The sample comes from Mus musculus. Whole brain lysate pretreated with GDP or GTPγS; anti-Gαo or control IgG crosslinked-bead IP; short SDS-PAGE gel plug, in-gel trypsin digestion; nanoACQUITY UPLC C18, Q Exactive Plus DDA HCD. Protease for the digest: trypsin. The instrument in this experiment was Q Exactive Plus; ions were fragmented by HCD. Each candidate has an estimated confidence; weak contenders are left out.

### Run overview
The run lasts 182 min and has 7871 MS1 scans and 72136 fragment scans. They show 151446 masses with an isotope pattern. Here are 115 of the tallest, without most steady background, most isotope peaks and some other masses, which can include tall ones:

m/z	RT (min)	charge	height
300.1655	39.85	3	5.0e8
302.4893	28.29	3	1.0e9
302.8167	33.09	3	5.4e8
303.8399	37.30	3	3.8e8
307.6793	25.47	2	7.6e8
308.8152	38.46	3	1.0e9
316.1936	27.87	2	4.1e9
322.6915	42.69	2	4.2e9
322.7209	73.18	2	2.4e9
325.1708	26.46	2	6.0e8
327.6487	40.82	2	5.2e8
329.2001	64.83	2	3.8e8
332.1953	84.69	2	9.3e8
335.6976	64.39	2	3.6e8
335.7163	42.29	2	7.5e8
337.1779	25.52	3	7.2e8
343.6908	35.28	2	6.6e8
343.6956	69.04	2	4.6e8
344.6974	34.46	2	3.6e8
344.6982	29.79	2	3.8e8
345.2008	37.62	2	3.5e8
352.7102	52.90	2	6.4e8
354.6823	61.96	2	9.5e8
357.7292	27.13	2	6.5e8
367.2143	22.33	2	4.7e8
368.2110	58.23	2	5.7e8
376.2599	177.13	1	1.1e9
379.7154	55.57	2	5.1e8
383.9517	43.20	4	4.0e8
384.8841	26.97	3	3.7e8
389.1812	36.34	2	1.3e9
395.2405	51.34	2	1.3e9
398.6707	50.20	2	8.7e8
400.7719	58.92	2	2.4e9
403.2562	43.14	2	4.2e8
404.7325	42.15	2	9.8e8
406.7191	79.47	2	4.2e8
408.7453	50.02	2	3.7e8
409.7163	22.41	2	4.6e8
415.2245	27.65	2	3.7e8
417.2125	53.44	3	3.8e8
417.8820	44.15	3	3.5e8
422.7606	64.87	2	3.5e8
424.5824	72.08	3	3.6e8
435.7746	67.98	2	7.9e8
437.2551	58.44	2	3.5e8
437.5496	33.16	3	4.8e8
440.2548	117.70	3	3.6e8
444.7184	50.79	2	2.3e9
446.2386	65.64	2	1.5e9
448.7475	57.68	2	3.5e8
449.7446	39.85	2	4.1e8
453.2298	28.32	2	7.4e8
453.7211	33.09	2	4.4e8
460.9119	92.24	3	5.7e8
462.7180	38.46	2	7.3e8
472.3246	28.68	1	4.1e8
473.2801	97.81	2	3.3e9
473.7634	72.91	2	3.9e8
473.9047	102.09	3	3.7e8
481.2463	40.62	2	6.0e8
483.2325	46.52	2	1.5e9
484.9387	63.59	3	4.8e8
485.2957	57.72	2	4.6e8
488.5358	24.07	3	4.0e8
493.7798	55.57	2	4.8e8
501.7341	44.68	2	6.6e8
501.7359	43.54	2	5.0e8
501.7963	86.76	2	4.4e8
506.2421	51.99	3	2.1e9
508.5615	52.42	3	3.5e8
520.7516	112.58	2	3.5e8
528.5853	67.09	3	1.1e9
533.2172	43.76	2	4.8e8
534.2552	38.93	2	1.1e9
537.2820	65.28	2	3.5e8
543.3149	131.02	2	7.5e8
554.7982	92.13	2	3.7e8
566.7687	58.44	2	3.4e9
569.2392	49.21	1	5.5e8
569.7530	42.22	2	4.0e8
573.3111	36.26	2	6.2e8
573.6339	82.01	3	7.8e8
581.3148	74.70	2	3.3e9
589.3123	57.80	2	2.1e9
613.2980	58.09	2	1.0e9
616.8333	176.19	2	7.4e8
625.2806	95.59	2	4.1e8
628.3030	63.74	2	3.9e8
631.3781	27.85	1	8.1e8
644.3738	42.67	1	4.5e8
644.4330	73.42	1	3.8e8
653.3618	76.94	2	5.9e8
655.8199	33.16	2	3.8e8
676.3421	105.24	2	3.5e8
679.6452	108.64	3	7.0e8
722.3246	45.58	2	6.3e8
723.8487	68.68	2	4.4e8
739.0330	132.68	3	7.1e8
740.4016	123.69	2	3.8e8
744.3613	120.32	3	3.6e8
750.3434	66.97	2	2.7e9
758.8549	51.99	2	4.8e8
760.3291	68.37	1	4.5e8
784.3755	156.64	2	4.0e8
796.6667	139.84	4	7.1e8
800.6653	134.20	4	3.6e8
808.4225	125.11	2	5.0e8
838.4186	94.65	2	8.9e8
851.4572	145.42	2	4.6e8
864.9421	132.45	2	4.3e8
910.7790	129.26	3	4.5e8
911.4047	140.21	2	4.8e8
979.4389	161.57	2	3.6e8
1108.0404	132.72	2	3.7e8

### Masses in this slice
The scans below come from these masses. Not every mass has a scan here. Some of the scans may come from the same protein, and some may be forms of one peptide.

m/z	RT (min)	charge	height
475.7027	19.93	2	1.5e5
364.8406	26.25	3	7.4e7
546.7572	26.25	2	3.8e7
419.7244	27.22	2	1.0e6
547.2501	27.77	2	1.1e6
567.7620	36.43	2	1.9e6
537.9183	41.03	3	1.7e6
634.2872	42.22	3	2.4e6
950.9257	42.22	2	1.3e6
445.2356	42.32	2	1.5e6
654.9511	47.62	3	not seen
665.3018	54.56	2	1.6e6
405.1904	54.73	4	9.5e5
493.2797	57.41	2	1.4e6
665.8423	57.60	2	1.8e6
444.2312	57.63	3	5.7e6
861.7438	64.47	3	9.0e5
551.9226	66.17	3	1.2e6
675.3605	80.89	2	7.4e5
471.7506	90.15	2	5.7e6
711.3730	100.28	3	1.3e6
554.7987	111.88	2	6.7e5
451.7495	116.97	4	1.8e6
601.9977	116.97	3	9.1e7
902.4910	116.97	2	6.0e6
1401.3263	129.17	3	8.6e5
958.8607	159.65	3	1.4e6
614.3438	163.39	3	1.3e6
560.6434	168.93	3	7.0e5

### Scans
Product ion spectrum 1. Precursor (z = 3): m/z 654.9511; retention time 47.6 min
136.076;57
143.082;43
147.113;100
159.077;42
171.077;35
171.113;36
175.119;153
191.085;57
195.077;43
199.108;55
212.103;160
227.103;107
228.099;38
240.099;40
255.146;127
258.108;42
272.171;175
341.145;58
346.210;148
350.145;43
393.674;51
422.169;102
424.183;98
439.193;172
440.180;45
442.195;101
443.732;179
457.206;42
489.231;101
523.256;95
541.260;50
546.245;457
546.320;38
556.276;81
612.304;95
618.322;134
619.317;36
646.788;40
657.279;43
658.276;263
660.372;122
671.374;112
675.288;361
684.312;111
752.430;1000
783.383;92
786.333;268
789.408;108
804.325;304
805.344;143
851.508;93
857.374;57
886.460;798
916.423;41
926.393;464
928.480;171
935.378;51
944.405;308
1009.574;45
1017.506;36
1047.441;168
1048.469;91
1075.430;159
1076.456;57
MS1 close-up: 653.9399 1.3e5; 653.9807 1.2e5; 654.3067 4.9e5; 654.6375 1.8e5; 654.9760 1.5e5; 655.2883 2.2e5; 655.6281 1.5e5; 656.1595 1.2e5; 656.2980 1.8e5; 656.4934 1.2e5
Suggested sequence: LQHSM(ox)AVSASMEEGGC(cam)PR
Posterior probability: 99%
Labelled peaks: 175.119 [y1]; 272.171 [y2]; 489.231 [y4]; 546.245 [y5]; 675.288 [y6]; 804.325 [y7]; 935.378 [y8]; 684.312 [b6]; 783.383 [b7]; 255.146 [y2-NH3]; 657.279 [y6-H2O]; 786.333 [y7-H2O]; 1075.430 [y10-H2O]

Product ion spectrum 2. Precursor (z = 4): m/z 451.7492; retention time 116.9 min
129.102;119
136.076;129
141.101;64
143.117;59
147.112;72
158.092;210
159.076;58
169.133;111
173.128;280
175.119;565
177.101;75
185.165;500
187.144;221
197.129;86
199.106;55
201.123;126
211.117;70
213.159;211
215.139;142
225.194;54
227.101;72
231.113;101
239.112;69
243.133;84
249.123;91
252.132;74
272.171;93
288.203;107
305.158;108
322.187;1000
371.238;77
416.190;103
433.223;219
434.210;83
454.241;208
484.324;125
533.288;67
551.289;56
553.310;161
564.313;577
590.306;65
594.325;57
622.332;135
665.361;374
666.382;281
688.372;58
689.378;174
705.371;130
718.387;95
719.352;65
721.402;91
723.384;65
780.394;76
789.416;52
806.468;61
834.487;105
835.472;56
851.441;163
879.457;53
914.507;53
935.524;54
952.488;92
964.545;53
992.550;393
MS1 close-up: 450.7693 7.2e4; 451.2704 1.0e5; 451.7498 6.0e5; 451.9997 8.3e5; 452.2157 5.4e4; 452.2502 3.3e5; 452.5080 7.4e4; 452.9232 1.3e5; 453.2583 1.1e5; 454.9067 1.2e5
Suggested sequence: LVARPEPATGFTLEFR
Posterior probability: 99%
Labelled peaks: 175.119 [y1]; 322.187 [y2]; 564.313 [y4]; 665.361 [y5]; 213.159 [b2]; 834.487 [b8]; 935.524 [b9]; 992.550 [b10]; 158.092 [y1-NH3]; 305.158 [y2-NH3]; 433.223 [y3-H2O]; 851.441 [y7-H2O]; 952.488 [y8-H2O]; 185.165 [a2]; 159.076 [int(TG)]; 187.144 [int(TL-CO)]; 197.129 [int(TL-H2O)]; 199.106 [int(PE-CO)]; 215.139 [int(TL)]; 227.101 [int(PE)]; 231.113 [int(FT-H2O)]; 243.133 [int(LE)]; 249.123 [int(FT)]; 454.241 [int(ARPE)]

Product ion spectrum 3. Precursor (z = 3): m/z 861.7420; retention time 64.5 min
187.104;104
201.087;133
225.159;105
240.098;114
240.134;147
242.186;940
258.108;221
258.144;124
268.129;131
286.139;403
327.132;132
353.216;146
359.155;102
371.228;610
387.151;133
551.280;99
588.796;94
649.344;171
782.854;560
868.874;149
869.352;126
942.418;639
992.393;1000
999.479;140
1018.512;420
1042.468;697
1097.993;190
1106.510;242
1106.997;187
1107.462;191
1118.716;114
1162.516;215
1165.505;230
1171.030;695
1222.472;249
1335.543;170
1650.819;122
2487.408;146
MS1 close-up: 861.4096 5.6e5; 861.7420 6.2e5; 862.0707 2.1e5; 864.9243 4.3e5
Suggested sequence: IKEVTEEVAN(deam)KVSC(cam)AMTDEIC(cam)R
Posterior probability: 50%
Alternatives: IKEVTEEVANKVSC(cam)AMTDEIC(cam)R at M+1 5%
A deamidated peptide is hard to tell from a heavier isotope of the unmodified one.
Labelled peaks under the best match: 942.418 [y16++]; 1106.997 [y19++]; 242.186 [b2]; 371.228 [b3]; 1097.993 [y19-H2O++]; 1162.516 [y20-H2O++]; 225.159 [b2-NH3]; 353.216 [b3-H2O]; 286.139 [int(VAN(deam))]

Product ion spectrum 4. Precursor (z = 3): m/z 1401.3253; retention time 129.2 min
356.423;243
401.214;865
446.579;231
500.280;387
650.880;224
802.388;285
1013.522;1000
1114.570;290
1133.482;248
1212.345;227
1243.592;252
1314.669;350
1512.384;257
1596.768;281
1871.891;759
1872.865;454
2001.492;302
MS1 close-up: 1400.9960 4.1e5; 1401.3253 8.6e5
Suggested sequence: SQKEELSPGGLC(cam)PLVESTSEEAPC(cam)GSGVAETPLSTDVPER at M+2
Posterior probability: 60%
Labelled peaks: 401.214 [y3]; 500.280 [y4]; 1013.522 [y9]; 1114.570 [y10]; 1243.592 [y11]; 1314.669 [y12]; 1871.891 [y18]; 802.388 [b7]; 1596.768 [y16-H2O]

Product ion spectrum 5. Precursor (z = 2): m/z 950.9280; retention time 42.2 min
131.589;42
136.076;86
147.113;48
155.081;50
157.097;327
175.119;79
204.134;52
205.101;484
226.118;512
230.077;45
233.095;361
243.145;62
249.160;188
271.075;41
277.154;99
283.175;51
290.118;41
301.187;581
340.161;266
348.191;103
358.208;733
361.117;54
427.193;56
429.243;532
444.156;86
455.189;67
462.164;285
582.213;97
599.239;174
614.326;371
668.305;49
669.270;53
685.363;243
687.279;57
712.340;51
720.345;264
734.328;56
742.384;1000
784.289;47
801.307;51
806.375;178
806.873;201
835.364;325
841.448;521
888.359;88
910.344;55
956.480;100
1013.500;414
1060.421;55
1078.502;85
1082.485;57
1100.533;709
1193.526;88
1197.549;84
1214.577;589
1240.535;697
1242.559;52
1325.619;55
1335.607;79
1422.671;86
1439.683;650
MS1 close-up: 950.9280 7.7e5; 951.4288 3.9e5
Suggested sequence: TMGGDPQNSGDVGAGQAGPGK
Posterior probability: 99%
Labelled peaks: 147.113 [y1]; 204.134 [y2]; 301.187 [y3]; 358.208 [y4]; 429.243 [y5]; 614.326 [y7]; 685.363 [y8]; 742.384 [y9]; 841.448 [y10]; 956.480 [y11]; 1013.500 [y12]; 1100.533 [y13]; 1214.577 [y14]; 1439.683 [y16]; 720.345 [y16++]; 806.375 [y18++]; 233.095 [b2]; 290.118 [b3]; 462.164 [b5]; 687.279 [b7]; 888.359 [b9]; 283.175 [y3-H2O]; 1197.549 [y14-NH3]; 1325.619 [y15-NH3]; 1422.671 [y16-NH3]; 444.156 [b5-H2O]; 669.270 [b7-H2O]; 784.289 [b8-NH3]; 205.101 [a2]; 155.081 [int(GP)]; 157.097 [int(VG)]; 226.118 [int(PQ)]; 230.077 [int(GGD)]; 340.161 [int(PQN)]; 361.117 [int(MGGD)]; 427.193 [int(PQNS)]; 455.189 [int(DPQN)]; 599.239 [int(PQNSGD)]; 806.873 [y18++ M+1]

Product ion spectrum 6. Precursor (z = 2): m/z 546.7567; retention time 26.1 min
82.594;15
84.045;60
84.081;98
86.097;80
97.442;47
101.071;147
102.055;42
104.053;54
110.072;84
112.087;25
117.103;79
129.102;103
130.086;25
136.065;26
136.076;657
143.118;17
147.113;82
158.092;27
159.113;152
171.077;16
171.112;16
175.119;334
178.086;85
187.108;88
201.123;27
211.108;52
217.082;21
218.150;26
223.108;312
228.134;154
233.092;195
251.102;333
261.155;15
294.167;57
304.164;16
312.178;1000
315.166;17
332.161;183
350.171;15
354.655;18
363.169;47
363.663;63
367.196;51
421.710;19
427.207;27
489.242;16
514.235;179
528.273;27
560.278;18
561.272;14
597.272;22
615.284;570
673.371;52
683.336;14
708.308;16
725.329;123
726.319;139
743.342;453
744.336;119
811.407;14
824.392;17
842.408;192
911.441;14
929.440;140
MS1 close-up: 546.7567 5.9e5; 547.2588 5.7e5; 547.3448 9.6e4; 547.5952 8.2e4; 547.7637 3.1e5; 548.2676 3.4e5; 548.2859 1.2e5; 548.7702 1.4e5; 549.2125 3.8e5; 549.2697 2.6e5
Suggested sequence: YSVQTSDHR
Posterior probability: 99%
Labelled peaks: 175.119 [y1]; 312.178 [y2]; 427.207 [y3]; 514.235 [y4]; 615.284 [y5]; 743.342 [y6]; 842.408 [y7]; 421.710 [y7++]; 929.440 [y8]; 251.102 [b2]; 350.171 [b3]; 158.092 [y1-NH3]; 294.167 [y2-H2O]; 597.272 [y5-H2O]; 725.329 [y6-H2O]; 726.319 [y6-NH3]; 363.169 [y6-H2O++]; 363.663 [y6-NH3++]; 233.092 [b2-H2O]; 332.161 [b3-H2O]; 561.272 [b5-H2O]; 223.108 [a2]; 159.113 [int(SV-CO)]; 187.108 [int(SV)]; 228.134 [int(VQ)]; 315.166 [int(SVQ)]; 84.045 [Q-NH3 immonium]; 101.071 [Q immonium]; 110.072 [H immonium]; 112.087 [R-NH3 immonium]; 136.076 [Y immonium]

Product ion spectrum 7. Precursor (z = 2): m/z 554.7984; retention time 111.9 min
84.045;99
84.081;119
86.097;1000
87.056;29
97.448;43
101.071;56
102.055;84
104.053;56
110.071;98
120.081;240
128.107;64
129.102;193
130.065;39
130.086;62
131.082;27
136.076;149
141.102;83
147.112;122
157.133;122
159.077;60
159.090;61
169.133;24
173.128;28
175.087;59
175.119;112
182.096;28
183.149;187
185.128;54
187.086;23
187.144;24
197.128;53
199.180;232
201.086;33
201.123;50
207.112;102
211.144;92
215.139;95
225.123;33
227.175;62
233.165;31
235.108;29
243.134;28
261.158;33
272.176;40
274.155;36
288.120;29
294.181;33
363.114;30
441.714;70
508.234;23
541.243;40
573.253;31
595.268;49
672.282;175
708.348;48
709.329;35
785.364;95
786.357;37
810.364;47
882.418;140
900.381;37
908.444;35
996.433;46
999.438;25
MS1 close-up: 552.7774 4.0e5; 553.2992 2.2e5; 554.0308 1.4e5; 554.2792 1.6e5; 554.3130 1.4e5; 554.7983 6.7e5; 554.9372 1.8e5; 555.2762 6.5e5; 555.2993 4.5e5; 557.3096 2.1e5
Suggested sequence: LLPIMC(cam)AYK
Posterior probability: 99%
Labelled peaks: 147.112 [y1]; 541.243 [y4]; 672.282 [y5]; 785.364 [y6]; 882.418 [y7]; 441.714 [y7++]; 227.175 [b2]; 129.102 [y1-H2O]; 130.086 [y1-NH3]; 199.180 [a2]; 183.149 [int(LP-CO)]; 207.112 [int(AY-CO)]; 211.144 [int(LP)]; 235.108 [int(AY)]; 363.114 [int(MC(cam)A)]; 573.253 [int(PIMC(cam)A)]; 84.081 [K-NH3 immonium]; 86.097 [L/I immonium]; 104.053 [M immonium]; 136.076 [Y immonium]

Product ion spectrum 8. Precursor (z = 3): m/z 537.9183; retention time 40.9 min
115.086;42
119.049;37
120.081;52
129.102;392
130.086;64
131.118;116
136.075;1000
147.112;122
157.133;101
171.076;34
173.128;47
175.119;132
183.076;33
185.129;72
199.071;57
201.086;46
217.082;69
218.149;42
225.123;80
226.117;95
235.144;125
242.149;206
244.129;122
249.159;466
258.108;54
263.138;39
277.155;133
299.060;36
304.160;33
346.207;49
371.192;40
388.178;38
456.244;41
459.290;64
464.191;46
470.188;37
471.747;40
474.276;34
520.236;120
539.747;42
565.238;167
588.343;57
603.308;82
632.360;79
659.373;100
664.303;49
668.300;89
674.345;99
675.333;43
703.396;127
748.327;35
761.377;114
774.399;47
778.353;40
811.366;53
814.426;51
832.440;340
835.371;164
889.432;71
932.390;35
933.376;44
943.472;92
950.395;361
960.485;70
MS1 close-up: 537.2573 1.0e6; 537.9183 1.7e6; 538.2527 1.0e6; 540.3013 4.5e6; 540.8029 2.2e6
Suggested sequence: YLAADKDGNVTC(cam)ER
Posterior probability: 99%
Labelled peaks: 175.119 [y1]; 304.160 [y2]; 464.191 [y3]; 565.238 [y4]; 664.303 [y5]; 778.353 [y6]; 835.371 [y7]; 950.395 [y8]; 539.747 [y9++]; 668.300 [y12++]; 277.155 [b2]; 932.390 [y8-H2O]; 933.376 [y8-NH3]; 249.159 [a2]; 157.133 [int(LA-CO)]; 185.129 [int(LA)]; 244.129 [int(DK)]; 258.108 [int(AAD)]; 371.192 [int(LAAD)]; 136.075 [Y immonium]

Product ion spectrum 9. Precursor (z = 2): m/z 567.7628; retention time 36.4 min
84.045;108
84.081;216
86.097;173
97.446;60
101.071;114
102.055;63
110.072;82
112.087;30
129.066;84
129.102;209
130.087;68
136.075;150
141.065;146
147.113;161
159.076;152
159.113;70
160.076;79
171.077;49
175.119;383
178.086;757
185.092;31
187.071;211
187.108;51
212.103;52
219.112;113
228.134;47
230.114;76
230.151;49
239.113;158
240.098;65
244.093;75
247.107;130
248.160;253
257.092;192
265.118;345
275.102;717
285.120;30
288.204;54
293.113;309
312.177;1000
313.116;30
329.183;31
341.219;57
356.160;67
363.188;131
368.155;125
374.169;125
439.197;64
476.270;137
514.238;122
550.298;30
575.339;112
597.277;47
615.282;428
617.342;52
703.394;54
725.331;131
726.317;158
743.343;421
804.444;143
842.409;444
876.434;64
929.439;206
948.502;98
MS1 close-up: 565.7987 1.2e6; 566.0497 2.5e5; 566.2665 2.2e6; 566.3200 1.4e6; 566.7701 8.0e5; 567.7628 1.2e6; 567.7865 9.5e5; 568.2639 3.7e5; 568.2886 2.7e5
Against scan 6, this peptide measures about 42.01 Da heavier. Shared peaks include that scan's y1, y2, y4, y5, y6, y7 and y8. Moved by the same mass: scan 6's b2 to 293.113.
Suggested sequence: (ac)-YSVQTSDHR
Posterior probability: 90%
Labelled peaks: 175.119 [y1]; 312.177 [y2]; 514.238 [y4]; 615.282 [y5]; 743.343 [y6]; 842.409 [y7]; 929.439 [y8]; 293.113 [b2]; 597.277 [y5-H2O]; 725.331 [y6-H2O]; 726.317 [y6-NH3]; 275.102 [b2-H2O]; 374.169 [b3-H2O]; 178.086 [a1]; 265.118 [a2]; 159.113 [int(SV-CO)]; 187.108 [int(SV)]; 212.103 [int(QT-H2O)]; 228.134 [int(VQ)]; 230.114 [int(QT)]; 329.183 [int(VQT)]; 84.045 [Q-NH3 immonium]; 101.071 [Q immonium]; 110.072 [H immonium]; 112.087 [R-NH3 immonium]; 136.075 [Y immonium]

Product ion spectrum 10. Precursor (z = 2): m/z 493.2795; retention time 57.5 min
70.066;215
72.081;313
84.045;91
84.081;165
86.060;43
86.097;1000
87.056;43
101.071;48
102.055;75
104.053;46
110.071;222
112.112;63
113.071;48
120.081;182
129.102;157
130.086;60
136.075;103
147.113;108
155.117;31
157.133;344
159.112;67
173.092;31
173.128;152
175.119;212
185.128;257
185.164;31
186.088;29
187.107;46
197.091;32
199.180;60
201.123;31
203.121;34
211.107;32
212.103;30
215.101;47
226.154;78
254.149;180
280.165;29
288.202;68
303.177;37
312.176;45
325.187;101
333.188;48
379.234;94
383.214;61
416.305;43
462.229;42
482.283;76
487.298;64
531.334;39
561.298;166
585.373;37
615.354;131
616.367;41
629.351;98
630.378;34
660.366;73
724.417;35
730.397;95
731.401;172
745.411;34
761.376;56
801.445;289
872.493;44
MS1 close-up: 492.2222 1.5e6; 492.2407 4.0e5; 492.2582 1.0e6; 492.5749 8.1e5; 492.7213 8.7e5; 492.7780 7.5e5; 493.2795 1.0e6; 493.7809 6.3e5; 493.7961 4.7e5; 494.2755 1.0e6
Suggested sequence: ALATFVAHR
Posterior probability: 90%
Labelled peaks: 175.119 [y1]; 312.176 [y2]; 383.214 [y3]; 482.283 [y4]; 629.351 [y5]; 730.397 [y6]; 185.128 [b2]; 157.133 [a2]; 173.092 [int(AT)]; 72.081 [V immonium]; 86.097 [L/I immonium]; 110.071 [H immonium]; 120.081 [F immonium]

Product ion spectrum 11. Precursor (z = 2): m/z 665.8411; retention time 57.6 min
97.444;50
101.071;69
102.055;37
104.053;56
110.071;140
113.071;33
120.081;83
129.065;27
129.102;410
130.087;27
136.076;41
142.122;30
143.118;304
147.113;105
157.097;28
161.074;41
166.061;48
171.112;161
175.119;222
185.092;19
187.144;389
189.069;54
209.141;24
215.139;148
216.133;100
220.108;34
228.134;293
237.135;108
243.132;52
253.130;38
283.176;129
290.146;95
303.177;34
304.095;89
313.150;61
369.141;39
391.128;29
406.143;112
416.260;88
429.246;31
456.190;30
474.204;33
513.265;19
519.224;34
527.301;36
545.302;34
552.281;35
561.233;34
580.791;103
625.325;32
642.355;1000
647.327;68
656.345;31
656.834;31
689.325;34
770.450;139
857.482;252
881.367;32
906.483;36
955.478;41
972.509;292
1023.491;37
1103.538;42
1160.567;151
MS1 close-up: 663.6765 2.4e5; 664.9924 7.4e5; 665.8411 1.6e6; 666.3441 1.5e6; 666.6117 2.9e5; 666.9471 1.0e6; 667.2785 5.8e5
Suggested sequence: GLGMDSKPELQR
Posterior probability: 99%
Labelled peaks: 175.119 [y1]; 303.177 [y2]; 416.260 [y3]; 545.302 [y4]; 642.355 [y5]; 770.450 [y6]; 857.482 [y7]; 429.246 [y7++]; 972.509 [y8]; 1103.538 [y9]; 552.281 [y9++]; 1160.567 [y10]; 580.791 [y10++]; 171.112 [b2]; 228.134 [b3]; 474.204 [b5]; 561.233 [b6]; 689.325 [b7]; 625.325 [y5-NH3]; 955.478 [y8-NH3]; 456.190 [b5-H2O]; 143.118 [a2]; 656.834 [prec-H2O++]; 161.074 [int(GM-CO)]; 189.069 [int(GM)]; 215.139 [int(EL-CO)]; 216.133 [int(SK)]; 243.132 [int(EL)]; 304.095 [int(GMD)]; 391.128 [int(GMDS)]; 101.071 [Q immonium]; 102.055 [E immonium]; 104.053 [M immonium]

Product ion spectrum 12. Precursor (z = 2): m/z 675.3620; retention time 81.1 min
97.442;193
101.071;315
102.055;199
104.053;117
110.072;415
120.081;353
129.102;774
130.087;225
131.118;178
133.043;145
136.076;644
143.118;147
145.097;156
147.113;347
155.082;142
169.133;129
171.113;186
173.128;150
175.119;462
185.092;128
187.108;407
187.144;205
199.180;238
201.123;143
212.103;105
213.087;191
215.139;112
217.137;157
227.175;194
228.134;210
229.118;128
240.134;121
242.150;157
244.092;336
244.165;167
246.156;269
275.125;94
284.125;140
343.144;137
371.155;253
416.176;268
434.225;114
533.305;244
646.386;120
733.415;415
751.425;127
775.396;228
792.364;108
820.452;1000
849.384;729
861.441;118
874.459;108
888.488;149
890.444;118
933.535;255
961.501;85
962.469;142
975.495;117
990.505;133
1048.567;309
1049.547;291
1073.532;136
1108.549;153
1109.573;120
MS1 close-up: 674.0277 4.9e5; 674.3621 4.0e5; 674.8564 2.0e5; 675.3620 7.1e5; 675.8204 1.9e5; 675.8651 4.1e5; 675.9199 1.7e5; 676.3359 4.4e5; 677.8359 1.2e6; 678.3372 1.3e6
Suggested sequence: ATQDISSLSLSAR at M+1
Posterior probability: 90%
Labelled peaks: 175.119 [y1]; 246.156 [y2]; 533.305 [y5]; 646.386 [y6]; 733.415 [y7]; 820.452 [y8]; 933.535 [y9]; 1048.567 [y10]; 416.176 [b4]; 155.082 [b2-H2O]; 284.125 [b3-NH3]; 145.097 [a2]; 101.071 [Q immonium]

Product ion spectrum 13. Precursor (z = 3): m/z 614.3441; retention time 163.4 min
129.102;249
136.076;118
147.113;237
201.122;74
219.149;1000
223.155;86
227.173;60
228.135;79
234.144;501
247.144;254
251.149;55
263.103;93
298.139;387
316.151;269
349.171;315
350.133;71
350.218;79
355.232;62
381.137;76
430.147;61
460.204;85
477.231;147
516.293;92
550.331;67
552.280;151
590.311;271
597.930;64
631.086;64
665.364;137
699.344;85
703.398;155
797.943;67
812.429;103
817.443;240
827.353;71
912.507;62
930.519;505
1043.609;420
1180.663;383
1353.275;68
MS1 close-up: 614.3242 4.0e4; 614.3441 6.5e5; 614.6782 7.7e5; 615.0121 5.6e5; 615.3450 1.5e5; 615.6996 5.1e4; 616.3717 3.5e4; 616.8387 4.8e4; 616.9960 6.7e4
Suggested sequence: VFDSLVHIINLLQDSK
Posterior probability: 99%
Labelled peaks: 147.113 [y1]; 234.144 [y2]; 349.171 [y3]; 477.231 [y4]; 590.311 [y5]; 703.398 [y6]; 817.443 [y7]; 930.519 [y8]; 1043.609 [y9]; 1180.663 [y10]; 797.943 [y14++]; 247.144 [b2]; 129.102 [y1-H2O]; 460.204 [y4-NH3]; 912.507 [y8-H2O]; 219.149 [a2]; 201.122 [int(SL)]; 223.155 [int(HI-CO)]; 227.173 [int(II)]; 228.135 [int(IN)]; 251.149 [int(HI)]; 263.103 [int(FD)]; 298.139 [int(DSL-H2O)]; 316.151 [int(DSL)]; 350.133 [int(FDS)]; 350.218 [int(LVH)]; 355.232 [int(LLQ)]

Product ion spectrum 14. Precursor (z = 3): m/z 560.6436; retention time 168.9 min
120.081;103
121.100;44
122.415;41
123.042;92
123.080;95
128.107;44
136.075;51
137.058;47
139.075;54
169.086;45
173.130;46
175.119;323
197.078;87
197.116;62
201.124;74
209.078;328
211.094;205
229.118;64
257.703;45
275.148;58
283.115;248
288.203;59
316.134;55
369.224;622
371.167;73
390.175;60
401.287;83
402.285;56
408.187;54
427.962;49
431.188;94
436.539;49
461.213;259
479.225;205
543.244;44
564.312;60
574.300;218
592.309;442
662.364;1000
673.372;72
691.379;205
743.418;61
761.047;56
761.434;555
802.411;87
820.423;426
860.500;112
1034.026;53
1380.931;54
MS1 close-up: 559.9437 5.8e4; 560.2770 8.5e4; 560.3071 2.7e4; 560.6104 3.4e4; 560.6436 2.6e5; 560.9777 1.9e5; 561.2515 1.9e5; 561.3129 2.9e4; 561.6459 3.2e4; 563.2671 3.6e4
Suggested sequence: (ac)-LHDAIVEVVTC(cam)LLR
Posterior probability: 85%
Labelled peaks: 175.119 [y1]; 288.203 [y2]; 401.287 [y3]; 662.364 [y5]; 761.434 [y6]; 860.500 [y7]; 408.187 [b3]; 479.225 [b4]; 592.309 [b5]; 691.379 [b6]; 820.423 [b7]; 743.418 [y6-H2O]; 275.148 [b2-H2O]; 390.175 [b3-H2O]; 461.213 [b4-H2O]; 574.300 [b5-H2O]; 673.372 [b6-H2O]; 802.411 [b7-H2O]; 128.107 [a1]; 564.312 [a5]; 173.130 [int(VT-CO)]; 201.124 [int(VT)]; 229.118 [int(VE)]

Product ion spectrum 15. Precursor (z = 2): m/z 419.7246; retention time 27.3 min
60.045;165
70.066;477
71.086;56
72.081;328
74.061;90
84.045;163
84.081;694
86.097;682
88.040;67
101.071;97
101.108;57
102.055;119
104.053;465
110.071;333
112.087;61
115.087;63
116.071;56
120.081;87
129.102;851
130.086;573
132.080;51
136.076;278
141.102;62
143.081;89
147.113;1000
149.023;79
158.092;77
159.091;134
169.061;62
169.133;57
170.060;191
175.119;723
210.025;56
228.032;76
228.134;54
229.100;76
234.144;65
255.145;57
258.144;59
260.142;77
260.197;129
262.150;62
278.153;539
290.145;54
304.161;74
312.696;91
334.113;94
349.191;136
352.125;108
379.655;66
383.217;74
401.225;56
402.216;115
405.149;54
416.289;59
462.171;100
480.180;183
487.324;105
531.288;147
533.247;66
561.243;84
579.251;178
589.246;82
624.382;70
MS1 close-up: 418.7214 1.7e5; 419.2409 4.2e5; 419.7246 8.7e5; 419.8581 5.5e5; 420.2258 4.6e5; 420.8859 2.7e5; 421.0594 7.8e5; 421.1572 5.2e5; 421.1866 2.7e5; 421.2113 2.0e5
Suggested sequence: (ac)-GDHAGVLK
Posterior probability: 70%
Labelled peaks: 147.113 [y1]; 260.197 [y2]; 416.289 [y4]; 487.324 [y5]; 624.382 [y6]; 312.696 [y6++]; 352.125 [b3]; 480.180 [b5]; 579.251 [b6]; 129.102 [y1-H2O]; 130.086 [y1-NH3]; 334.113 [b3-H2O]; 405.149 [b4-H2O]; 462.171 [b5-H2O]; 561.243 [b6-H2O]; 228.134 [int(AGV)]; 72.081 [V immonium]; 84.081 [K-NH3 immonium]; 86.097 [L/I immonium]; 88.040 [D immonium]; 101.108 [K immonium]; 110.071 [H immonium]

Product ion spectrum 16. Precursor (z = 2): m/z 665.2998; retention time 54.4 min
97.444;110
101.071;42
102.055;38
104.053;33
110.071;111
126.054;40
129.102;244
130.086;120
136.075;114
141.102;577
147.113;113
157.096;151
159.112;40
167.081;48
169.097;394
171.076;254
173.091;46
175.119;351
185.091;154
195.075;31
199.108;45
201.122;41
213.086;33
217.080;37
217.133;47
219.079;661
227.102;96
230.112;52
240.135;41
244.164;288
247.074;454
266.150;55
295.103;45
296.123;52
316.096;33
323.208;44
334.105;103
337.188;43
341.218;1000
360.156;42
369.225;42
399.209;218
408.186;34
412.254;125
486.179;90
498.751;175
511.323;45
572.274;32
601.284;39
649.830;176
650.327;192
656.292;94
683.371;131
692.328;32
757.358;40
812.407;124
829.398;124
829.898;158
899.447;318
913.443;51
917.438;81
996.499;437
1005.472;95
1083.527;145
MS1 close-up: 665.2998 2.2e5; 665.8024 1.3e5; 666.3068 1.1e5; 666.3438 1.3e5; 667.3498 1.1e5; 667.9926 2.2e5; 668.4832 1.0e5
Suggested sequence: DMSPSEGDVAPPK
Posterior probability: 90%
Labelled peaks: 147.113 [y1]; 244.164 [y2]; 341.218 [y3]; 412.254 [y4]; 511.323 [y5]; 683.371 [y7]; 812.407 [y8]; 899.447 [y9]; 996.499 [y10]; 498.751 [y10++]; 1083.527 [y11]; 247.074 [b2]; 334.105 [b3]; 129.102 [y1-H2O]; 130.086 [y1-NH3]; 323.208 [y3-H2O]; 316.096 [b3-H2O]; 219.079 [a2]; 656.292 [prec-H2O++]; 141.102 [int(AP-CO)]; 157.096 [int(SP-CO)]; 167.081 [int(SP-H2O)]; 169.097 [int(AP)]; 185.091 [int(SP)]; 217.080 [int(SE)]; 266.150 [int(APP)]; 486.179 [int(PSEGD)]; 102.055 [E immonium]; 104.053 [M immonium]

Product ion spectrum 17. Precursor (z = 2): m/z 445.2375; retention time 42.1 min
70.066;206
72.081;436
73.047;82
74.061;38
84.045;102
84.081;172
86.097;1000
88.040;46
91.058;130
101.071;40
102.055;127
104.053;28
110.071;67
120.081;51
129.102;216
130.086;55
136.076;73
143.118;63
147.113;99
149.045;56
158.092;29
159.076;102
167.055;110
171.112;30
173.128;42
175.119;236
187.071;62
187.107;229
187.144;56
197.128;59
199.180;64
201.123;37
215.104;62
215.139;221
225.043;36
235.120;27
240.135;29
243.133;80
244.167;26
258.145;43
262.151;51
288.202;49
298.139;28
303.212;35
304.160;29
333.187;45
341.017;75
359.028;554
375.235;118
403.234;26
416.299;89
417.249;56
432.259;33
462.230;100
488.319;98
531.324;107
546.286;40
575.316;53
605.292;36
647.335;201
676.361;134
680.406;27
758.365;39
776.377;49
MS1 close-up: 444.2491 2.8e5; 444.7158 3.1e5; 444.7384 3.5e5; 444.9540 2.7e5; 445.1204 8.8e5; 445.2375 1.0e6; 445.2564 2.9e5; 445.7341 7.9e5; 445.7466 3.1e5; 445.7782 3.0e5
Suggested sequence: LETEIER
Posterior probability: 90%
Labelled peaks: 175.119 [y1]; 304.160 [y2]; 417.249 [y3]; 546.286 [y4]; 647.335 [y5]; 776.377 [y6]; 243.133 [b2]; 158.092 [y1-NH3]; 758.365 [y6-H2O]; 215.139 [a2]; 74.061 [T immonium]; 84.045 [E-H2O immonium]; 86.097 [L/I immonium]; 102.055 [E immonium]

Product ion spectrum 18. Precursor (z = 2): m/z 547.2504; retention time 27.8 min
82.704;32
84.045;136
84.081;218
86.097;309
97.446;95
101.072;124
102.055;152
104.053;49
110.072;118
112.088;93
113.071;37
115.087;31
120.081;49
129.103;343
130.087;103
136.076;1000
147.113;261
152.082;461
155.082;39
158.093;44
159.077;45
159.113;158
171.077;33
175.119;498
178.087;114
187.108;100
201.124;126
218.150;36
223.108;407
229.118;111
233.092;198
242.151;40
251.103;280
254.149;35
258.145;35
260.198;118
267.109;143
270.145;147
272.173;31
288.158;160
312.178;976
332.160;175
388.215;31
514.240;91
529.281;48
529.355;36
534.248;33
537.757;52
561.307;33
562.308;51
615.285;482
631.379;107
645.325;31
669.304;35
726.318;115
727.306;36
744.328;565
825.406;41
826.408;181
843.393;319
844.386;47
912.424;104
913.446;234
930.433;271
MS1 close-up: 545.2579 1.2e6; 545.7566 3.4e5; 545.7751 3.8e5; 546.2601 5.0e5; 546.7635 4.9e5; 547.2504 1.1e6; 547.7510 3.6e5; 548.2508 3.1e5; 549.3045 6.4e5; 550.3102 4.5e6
Relative to scan 6, this peptide measures about 0.99 Da heavier. The peaks in common include scan 6's b2, y1, y2, y4 and y5. Moved by the same mass: scan 6's y6 to 744.328, y7 to 843.393, y8 to 930.433.
Suggested sequence: YSVQ(deam)TSDHR
Posterior probability: 99%
Labelled peaks: 175.119 [y1]; 312.178 [y2]; 514.240 [y4]; 615.285 [y5]; 744.328 [y6]; 843.393 [y7]; 930.433 [y8]; 251.103 [b2]; 158.093 [y1-NH3]; 726.318 [y6-H2O]; 727.306 [y6-NH3]; 912.424 [y8-H2O]; 233.092 [b2-H2O]; 332.160 [b3-H2O]; 223.108 [a2]; 159.113 [int(SV-CO)]; 187.108 [int(SV)]; 201.124 [int(VQ(deam)-CO)]; 229.118 [int(VQ(deam))]; 110.072 [H immonium]; 112.088 [R-NH3 immonium]; 136.076 [Y immonium]

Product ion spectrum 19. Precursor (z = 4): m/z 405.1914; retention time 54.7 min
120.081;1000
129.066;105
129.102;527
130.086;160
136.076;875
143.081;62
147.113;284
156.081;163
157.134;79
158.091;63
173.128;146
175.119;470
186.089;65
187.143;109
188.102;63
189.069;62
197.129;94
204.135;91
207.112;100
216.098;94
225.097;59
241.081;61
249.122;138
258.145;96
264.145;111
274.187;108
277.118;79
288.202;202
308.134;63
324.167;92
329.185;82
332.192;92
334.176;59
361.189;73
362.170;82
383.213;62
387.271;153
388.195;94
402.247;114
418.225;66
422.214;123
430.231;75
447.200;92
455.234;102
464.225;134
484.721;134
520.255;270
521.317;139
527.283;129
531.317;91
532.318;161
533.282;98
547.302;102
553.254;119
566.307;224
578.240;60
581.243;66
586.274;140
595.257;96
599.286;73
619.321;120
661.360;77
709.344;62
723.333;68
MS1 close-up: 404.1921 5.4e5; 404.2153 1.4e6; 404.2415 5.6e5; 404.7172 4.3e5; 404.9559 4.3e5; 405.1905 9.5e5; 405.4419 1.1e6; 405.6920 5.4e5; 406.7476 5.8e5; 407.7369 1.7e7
Suggested sequence: NTLSSFSSAHMGGHGK
Posterior probability: 99%
Labelled peaks: 147.113 [y1]; 204.135 [y2]; 455.234 [y5]; 586.274 [y6]; 723.333 [y7]; 362.170 [y7++]; 484.721 [y10++]; 216.098 [b2]; 329.185 [b3]; 129.102 [y1-H2O]; 130.086 [y1-NH3]; 324.167 [y3-NH3]; 188.102 [a2]; 120.081 [F immonium]

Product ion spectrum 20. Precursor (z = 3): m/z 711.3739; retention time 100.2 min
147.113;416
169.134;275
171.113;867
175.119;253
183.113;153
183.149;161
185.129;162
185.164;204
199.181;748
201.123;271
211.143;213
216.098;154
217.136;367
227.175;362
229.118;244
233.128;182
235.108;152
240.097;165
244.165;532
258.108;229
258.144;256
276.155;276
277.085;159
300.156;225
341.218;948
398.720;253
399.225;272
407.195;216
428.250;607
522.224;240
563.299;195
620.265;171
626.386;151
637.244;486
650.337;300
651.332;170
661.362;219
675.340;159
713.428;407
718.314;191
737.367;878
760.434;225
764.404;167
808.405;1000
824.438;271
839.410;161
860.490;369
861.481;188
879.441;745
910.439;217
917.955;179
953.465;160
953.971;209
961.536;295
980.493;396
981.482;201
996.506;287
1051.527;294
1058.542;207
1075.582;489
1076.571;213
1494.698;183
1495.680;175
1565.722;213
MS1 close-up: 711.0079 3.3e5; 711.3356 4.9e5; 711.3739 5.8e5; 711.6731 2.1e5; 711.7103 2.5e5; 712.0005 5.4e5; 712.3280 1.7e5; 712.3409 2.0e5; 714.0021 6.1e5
Suggested sequence: IIAPPERDMLPSEGDVAPPK
Posterior probability: 90%
Labelled peaks: 147.113 [y1]; 244.165 [y2]; 341.218 [y3]; 171.113 [y3++]; 996.506 [y10]; 917.955 [y17++]; 953.465 [y18++]; 227.175 [b2]; 760.434 [b7-NH3]; 199.181 [a2]; 953.971 [y18++ M+1]

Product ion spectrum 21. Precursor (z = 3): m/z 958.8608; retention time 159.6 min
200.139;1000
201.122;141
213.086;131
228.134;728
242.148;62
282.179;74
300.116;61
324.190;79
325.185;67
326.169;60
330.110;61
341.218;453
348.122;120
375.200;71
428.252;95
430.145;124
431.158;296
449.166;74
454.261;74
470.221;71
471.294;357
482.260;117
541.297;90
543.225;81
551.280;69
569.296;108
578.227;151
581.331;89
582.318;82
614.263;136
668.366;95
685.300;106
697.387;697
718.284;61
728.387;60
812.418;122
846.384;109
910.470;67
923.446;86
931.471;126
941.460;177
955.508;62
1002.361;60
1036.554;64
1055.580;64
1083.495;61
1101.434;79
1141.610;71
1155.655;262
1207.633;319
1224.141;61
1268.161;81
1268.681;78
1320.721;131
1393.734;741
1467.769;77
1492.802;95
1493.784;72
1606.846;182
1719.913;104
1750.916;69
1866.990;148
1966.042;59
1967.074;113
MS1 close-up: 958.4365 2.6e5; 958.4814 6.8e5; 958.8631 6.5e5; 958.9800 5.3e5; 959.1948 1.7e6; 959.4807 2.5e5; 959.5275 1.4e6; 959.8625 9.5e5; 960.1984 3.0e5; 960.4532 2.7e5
Suggested sequence: NLISPDLGVVFLNVPENLKDPEPNIK
Posterior probability: 90%
Labelled peaks: 471.294 [y4]; 697.387 [y6]; 812.418 [y7]; 1393.734 [y12]; 1492.802 [y13]; 1606.846 [y14]; 1719.913 [y15]; 1866.990 [y16]; 1966.042 [y17]; 1224.141 [y22++]; 228.134 [b2]; 341.218 [b3]; 428.252 [b4]; 1155.655 [b11]; 454.261 [y4-NH3]; 582.318 [y5-H2O]; 1036.554 [y9-NH3]; 324.190 [b3-NH3]; 200.139 [a2]; 201.122 [int(IS)]; 213.086 [int(PD)]; 325.185 [int(PNI)]; 326.169 [int(PDL)]; 375.200 [int(FLN)]; 470.221 [int(KDPE)]; 482.260 [int(PDLGV)]; 551.280 [int(PEPNI)]; 581.331 [int(PDLGVV)]

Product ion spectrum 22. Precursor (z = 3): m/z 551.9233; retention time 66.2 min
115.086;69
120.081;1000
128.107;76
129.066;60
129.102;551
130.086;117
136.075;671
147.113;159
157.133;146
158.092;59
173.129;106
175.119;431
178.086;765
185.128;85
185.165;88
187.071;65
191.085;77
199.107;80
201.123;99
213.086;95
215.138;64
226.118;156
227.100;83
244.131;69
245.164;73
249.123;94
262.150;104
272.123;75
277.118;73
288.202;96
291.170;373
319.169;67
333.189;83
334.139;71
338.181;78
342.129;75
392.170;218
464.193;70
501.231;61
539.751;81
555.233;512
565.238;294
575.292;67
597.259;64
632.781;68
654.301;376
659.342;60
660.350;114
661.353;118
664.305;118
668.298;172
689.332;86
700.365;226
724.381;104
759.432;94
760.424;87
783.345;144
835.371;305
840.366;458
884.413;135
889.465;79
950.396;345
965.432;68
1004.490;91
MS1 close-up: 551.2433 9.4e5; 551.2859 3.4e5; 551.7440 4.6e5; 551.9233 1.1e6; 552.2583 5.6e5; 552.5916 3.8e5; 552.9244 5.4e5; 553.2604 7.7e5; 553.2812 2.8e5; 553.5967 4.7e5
Compared with scan 8, the neutral mass is about 42.01 Da heavier. The peaks in common include that scan's y1, y3, y4, y5, y7, y8, y9++ and y12++. Moved by the same mass: that scan's b2 to 319.169.
Suggested sequence: (ac)-YLAADKDGNVTC(cam)ER
Posterior probability: 85%
Labelled peaks: 175.119 [y1]; 464.193 [y3]; 565.238 [y4]; 664.305 [y5]; 835.371 [y7]; 950.396 [y8]; 539.751 [y9++]; 597.259 [y10++]; 632.781 [y11++]; 668.298 [y12++]; 319.169 [b2]; 158.092 [y1-NH3]; 178.086 [a1]; 291.170 [a2]; 136.075 [Y immonium]

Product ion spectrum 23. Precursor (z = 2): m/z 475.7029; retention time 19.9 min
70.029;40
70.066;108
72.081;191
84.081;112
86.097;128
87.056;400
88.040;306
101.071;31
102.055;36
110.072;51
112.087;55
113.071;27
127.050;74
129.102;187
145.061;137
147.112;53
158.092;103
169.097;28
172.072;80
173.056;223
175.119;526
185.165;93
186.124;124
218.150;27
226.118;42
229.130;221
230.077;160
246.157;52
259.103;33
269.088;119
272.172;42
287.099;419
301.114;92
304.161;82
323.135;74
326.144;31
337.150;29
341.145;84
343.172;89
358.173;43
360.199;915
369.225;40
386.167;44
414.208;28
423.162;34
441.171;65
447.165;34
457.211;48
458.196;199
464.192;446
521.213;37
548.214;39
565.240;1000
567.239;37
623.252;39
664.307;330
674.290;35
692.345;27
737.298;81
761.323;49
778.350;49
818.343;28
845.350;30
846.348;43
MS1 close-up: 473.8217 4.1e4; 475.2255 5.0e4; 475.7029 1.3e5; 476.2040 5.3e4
Relative to scan 8, this peptide measures about 661.34 Da lighter. The peaks in common include scan 8's y1, y2, y3, y4, y5 and y6.
Suggested sequence: DGNVTC(cam)ER
Posterior probability: 99%
Labelled peaks: 175.119 [y1]; 304.161 [y2]; 464.192 [y3]; 565.240 [y4]; 664.307 [y5]; 778.350 [y6]; 173.056 [b2]; 287.099 [b3]; 386.167 [b4]; 158.092 [y1-NH3]; 447.165 [y3-NH3]; 548.214 [y4-NH3]; 761.323 [y6-NH3]; 818.343 [y7-NH3]; 269.088 [b3-H2O]; 88.040 [a1]; 145.061 [a2]; 259.103 [a3]; 358.173 [a4]; 172.072 [int(GN)]; 72.081 [V immonium]; 87.056 [N immonium]; 102.055 [E immonium]; 112.087 [R-NH3 immonium]

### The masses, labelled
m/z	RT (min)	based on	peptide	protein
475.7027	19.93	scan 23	DGNVTC(cam)ER	Fscn1
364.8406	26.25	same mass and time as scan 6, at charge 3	YSVQTSDHR	Fscn1
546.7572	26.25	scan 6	YSVQTSDHR	Fscn1
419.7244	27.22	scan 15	(ac)-GDHAGVLK (uncertain)	Fscn1, if the peptide is right
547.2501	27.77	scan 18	YSVQ(deam)TSDHR	Fscn1
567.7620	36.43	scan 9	(ac)-YSVQTSDHR	Fscn1
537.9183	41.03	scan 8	YLAADKDGNVTC(cam)ER	Fscn1
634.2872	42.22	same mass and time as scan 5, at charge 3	TMGGDPQNSGDVGAGQAGPGK	Cracdl
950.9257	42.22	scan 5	TMGGDPQNSGDVGAGQAGPGK	Cracdl
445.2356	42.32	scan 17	LETEIER	Ttc7b (or a close relative)
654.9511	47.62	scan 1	LQHSM(ox)AVSASMEEGGC(cam)PR	Cracdl
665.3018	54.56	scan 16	DMSPSEGDVAPPK	Cracdl
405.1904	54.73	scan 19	NTLSSFSSAHMGGHGK	Sbf1
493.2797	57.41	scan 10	ALATFVAHR	Acot11
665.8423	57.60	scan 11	GLGMDSKPELQR	Fam107a
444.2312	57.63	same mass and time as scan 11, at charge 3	GLGMDSKPELQR	Fam107a
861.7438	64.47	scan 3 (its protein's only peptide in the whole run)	IKEVTEEVAN(deam)KVSC(cam)AMTDEIC(cam)R (uncertain)	Mfn1, if the peptide is right (rests on one peptide)
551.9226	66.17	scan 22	(ac)-YLAADKDGNVTC(cam)ER	Fscn1
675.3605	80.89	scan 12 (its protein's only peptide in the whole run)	ATQDISSLSLSAR at M+1	Amot (rests on one peptide)
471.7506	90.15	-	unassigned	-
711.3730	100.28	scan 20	IIAPPERDMLPSEGDVAPPK	Cracdl
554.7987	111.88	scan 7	LLPIMC(cam)AYK	Pitpnm2
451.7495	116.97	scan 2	LVARPEPATGFTLEFR	Fscn1
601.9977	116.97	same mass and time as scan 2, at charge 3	LVARPEPATGFTLEFR	Fscn1
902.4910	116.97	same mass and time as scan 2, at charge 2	LVARPEPATGFTLEFR	Fscn1
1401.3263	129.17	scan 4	SQKEELSPGGLC(cam)PLVESTSEEAPC(cam)GSGVAETPLSTDVPER at M+2 (uncertain)	Cracdl, if the peptide is right
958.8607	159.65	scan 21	NLISPDLGVVFLNVPENLKDPEPNIK	Map1b
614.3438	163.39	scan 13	VFDSLVHIINLLQDSK	Dock4
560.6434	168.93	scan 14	(ac)-LHDAIVEVVTC(cam)LLR	Dnm1l

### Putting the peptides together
- Scans 1, 5, 16 and 20: 4 peptides of Capping protein inhibiting regulator of actin like (Cracdl, E9Q3M9). These scans cover residues 316-333, 477-496, 568-580 and 846-866 of its 1175 residues. Scan 4 may belong here too.
- Scans 2, 6, 8, 9, 18, 22 and 23: 4 peptides of Fascin (Fscn1, Q61553). These scans cover residues 69-82, 186-194 and 202-217 of its 493 residues. Scan 15 may belong here too.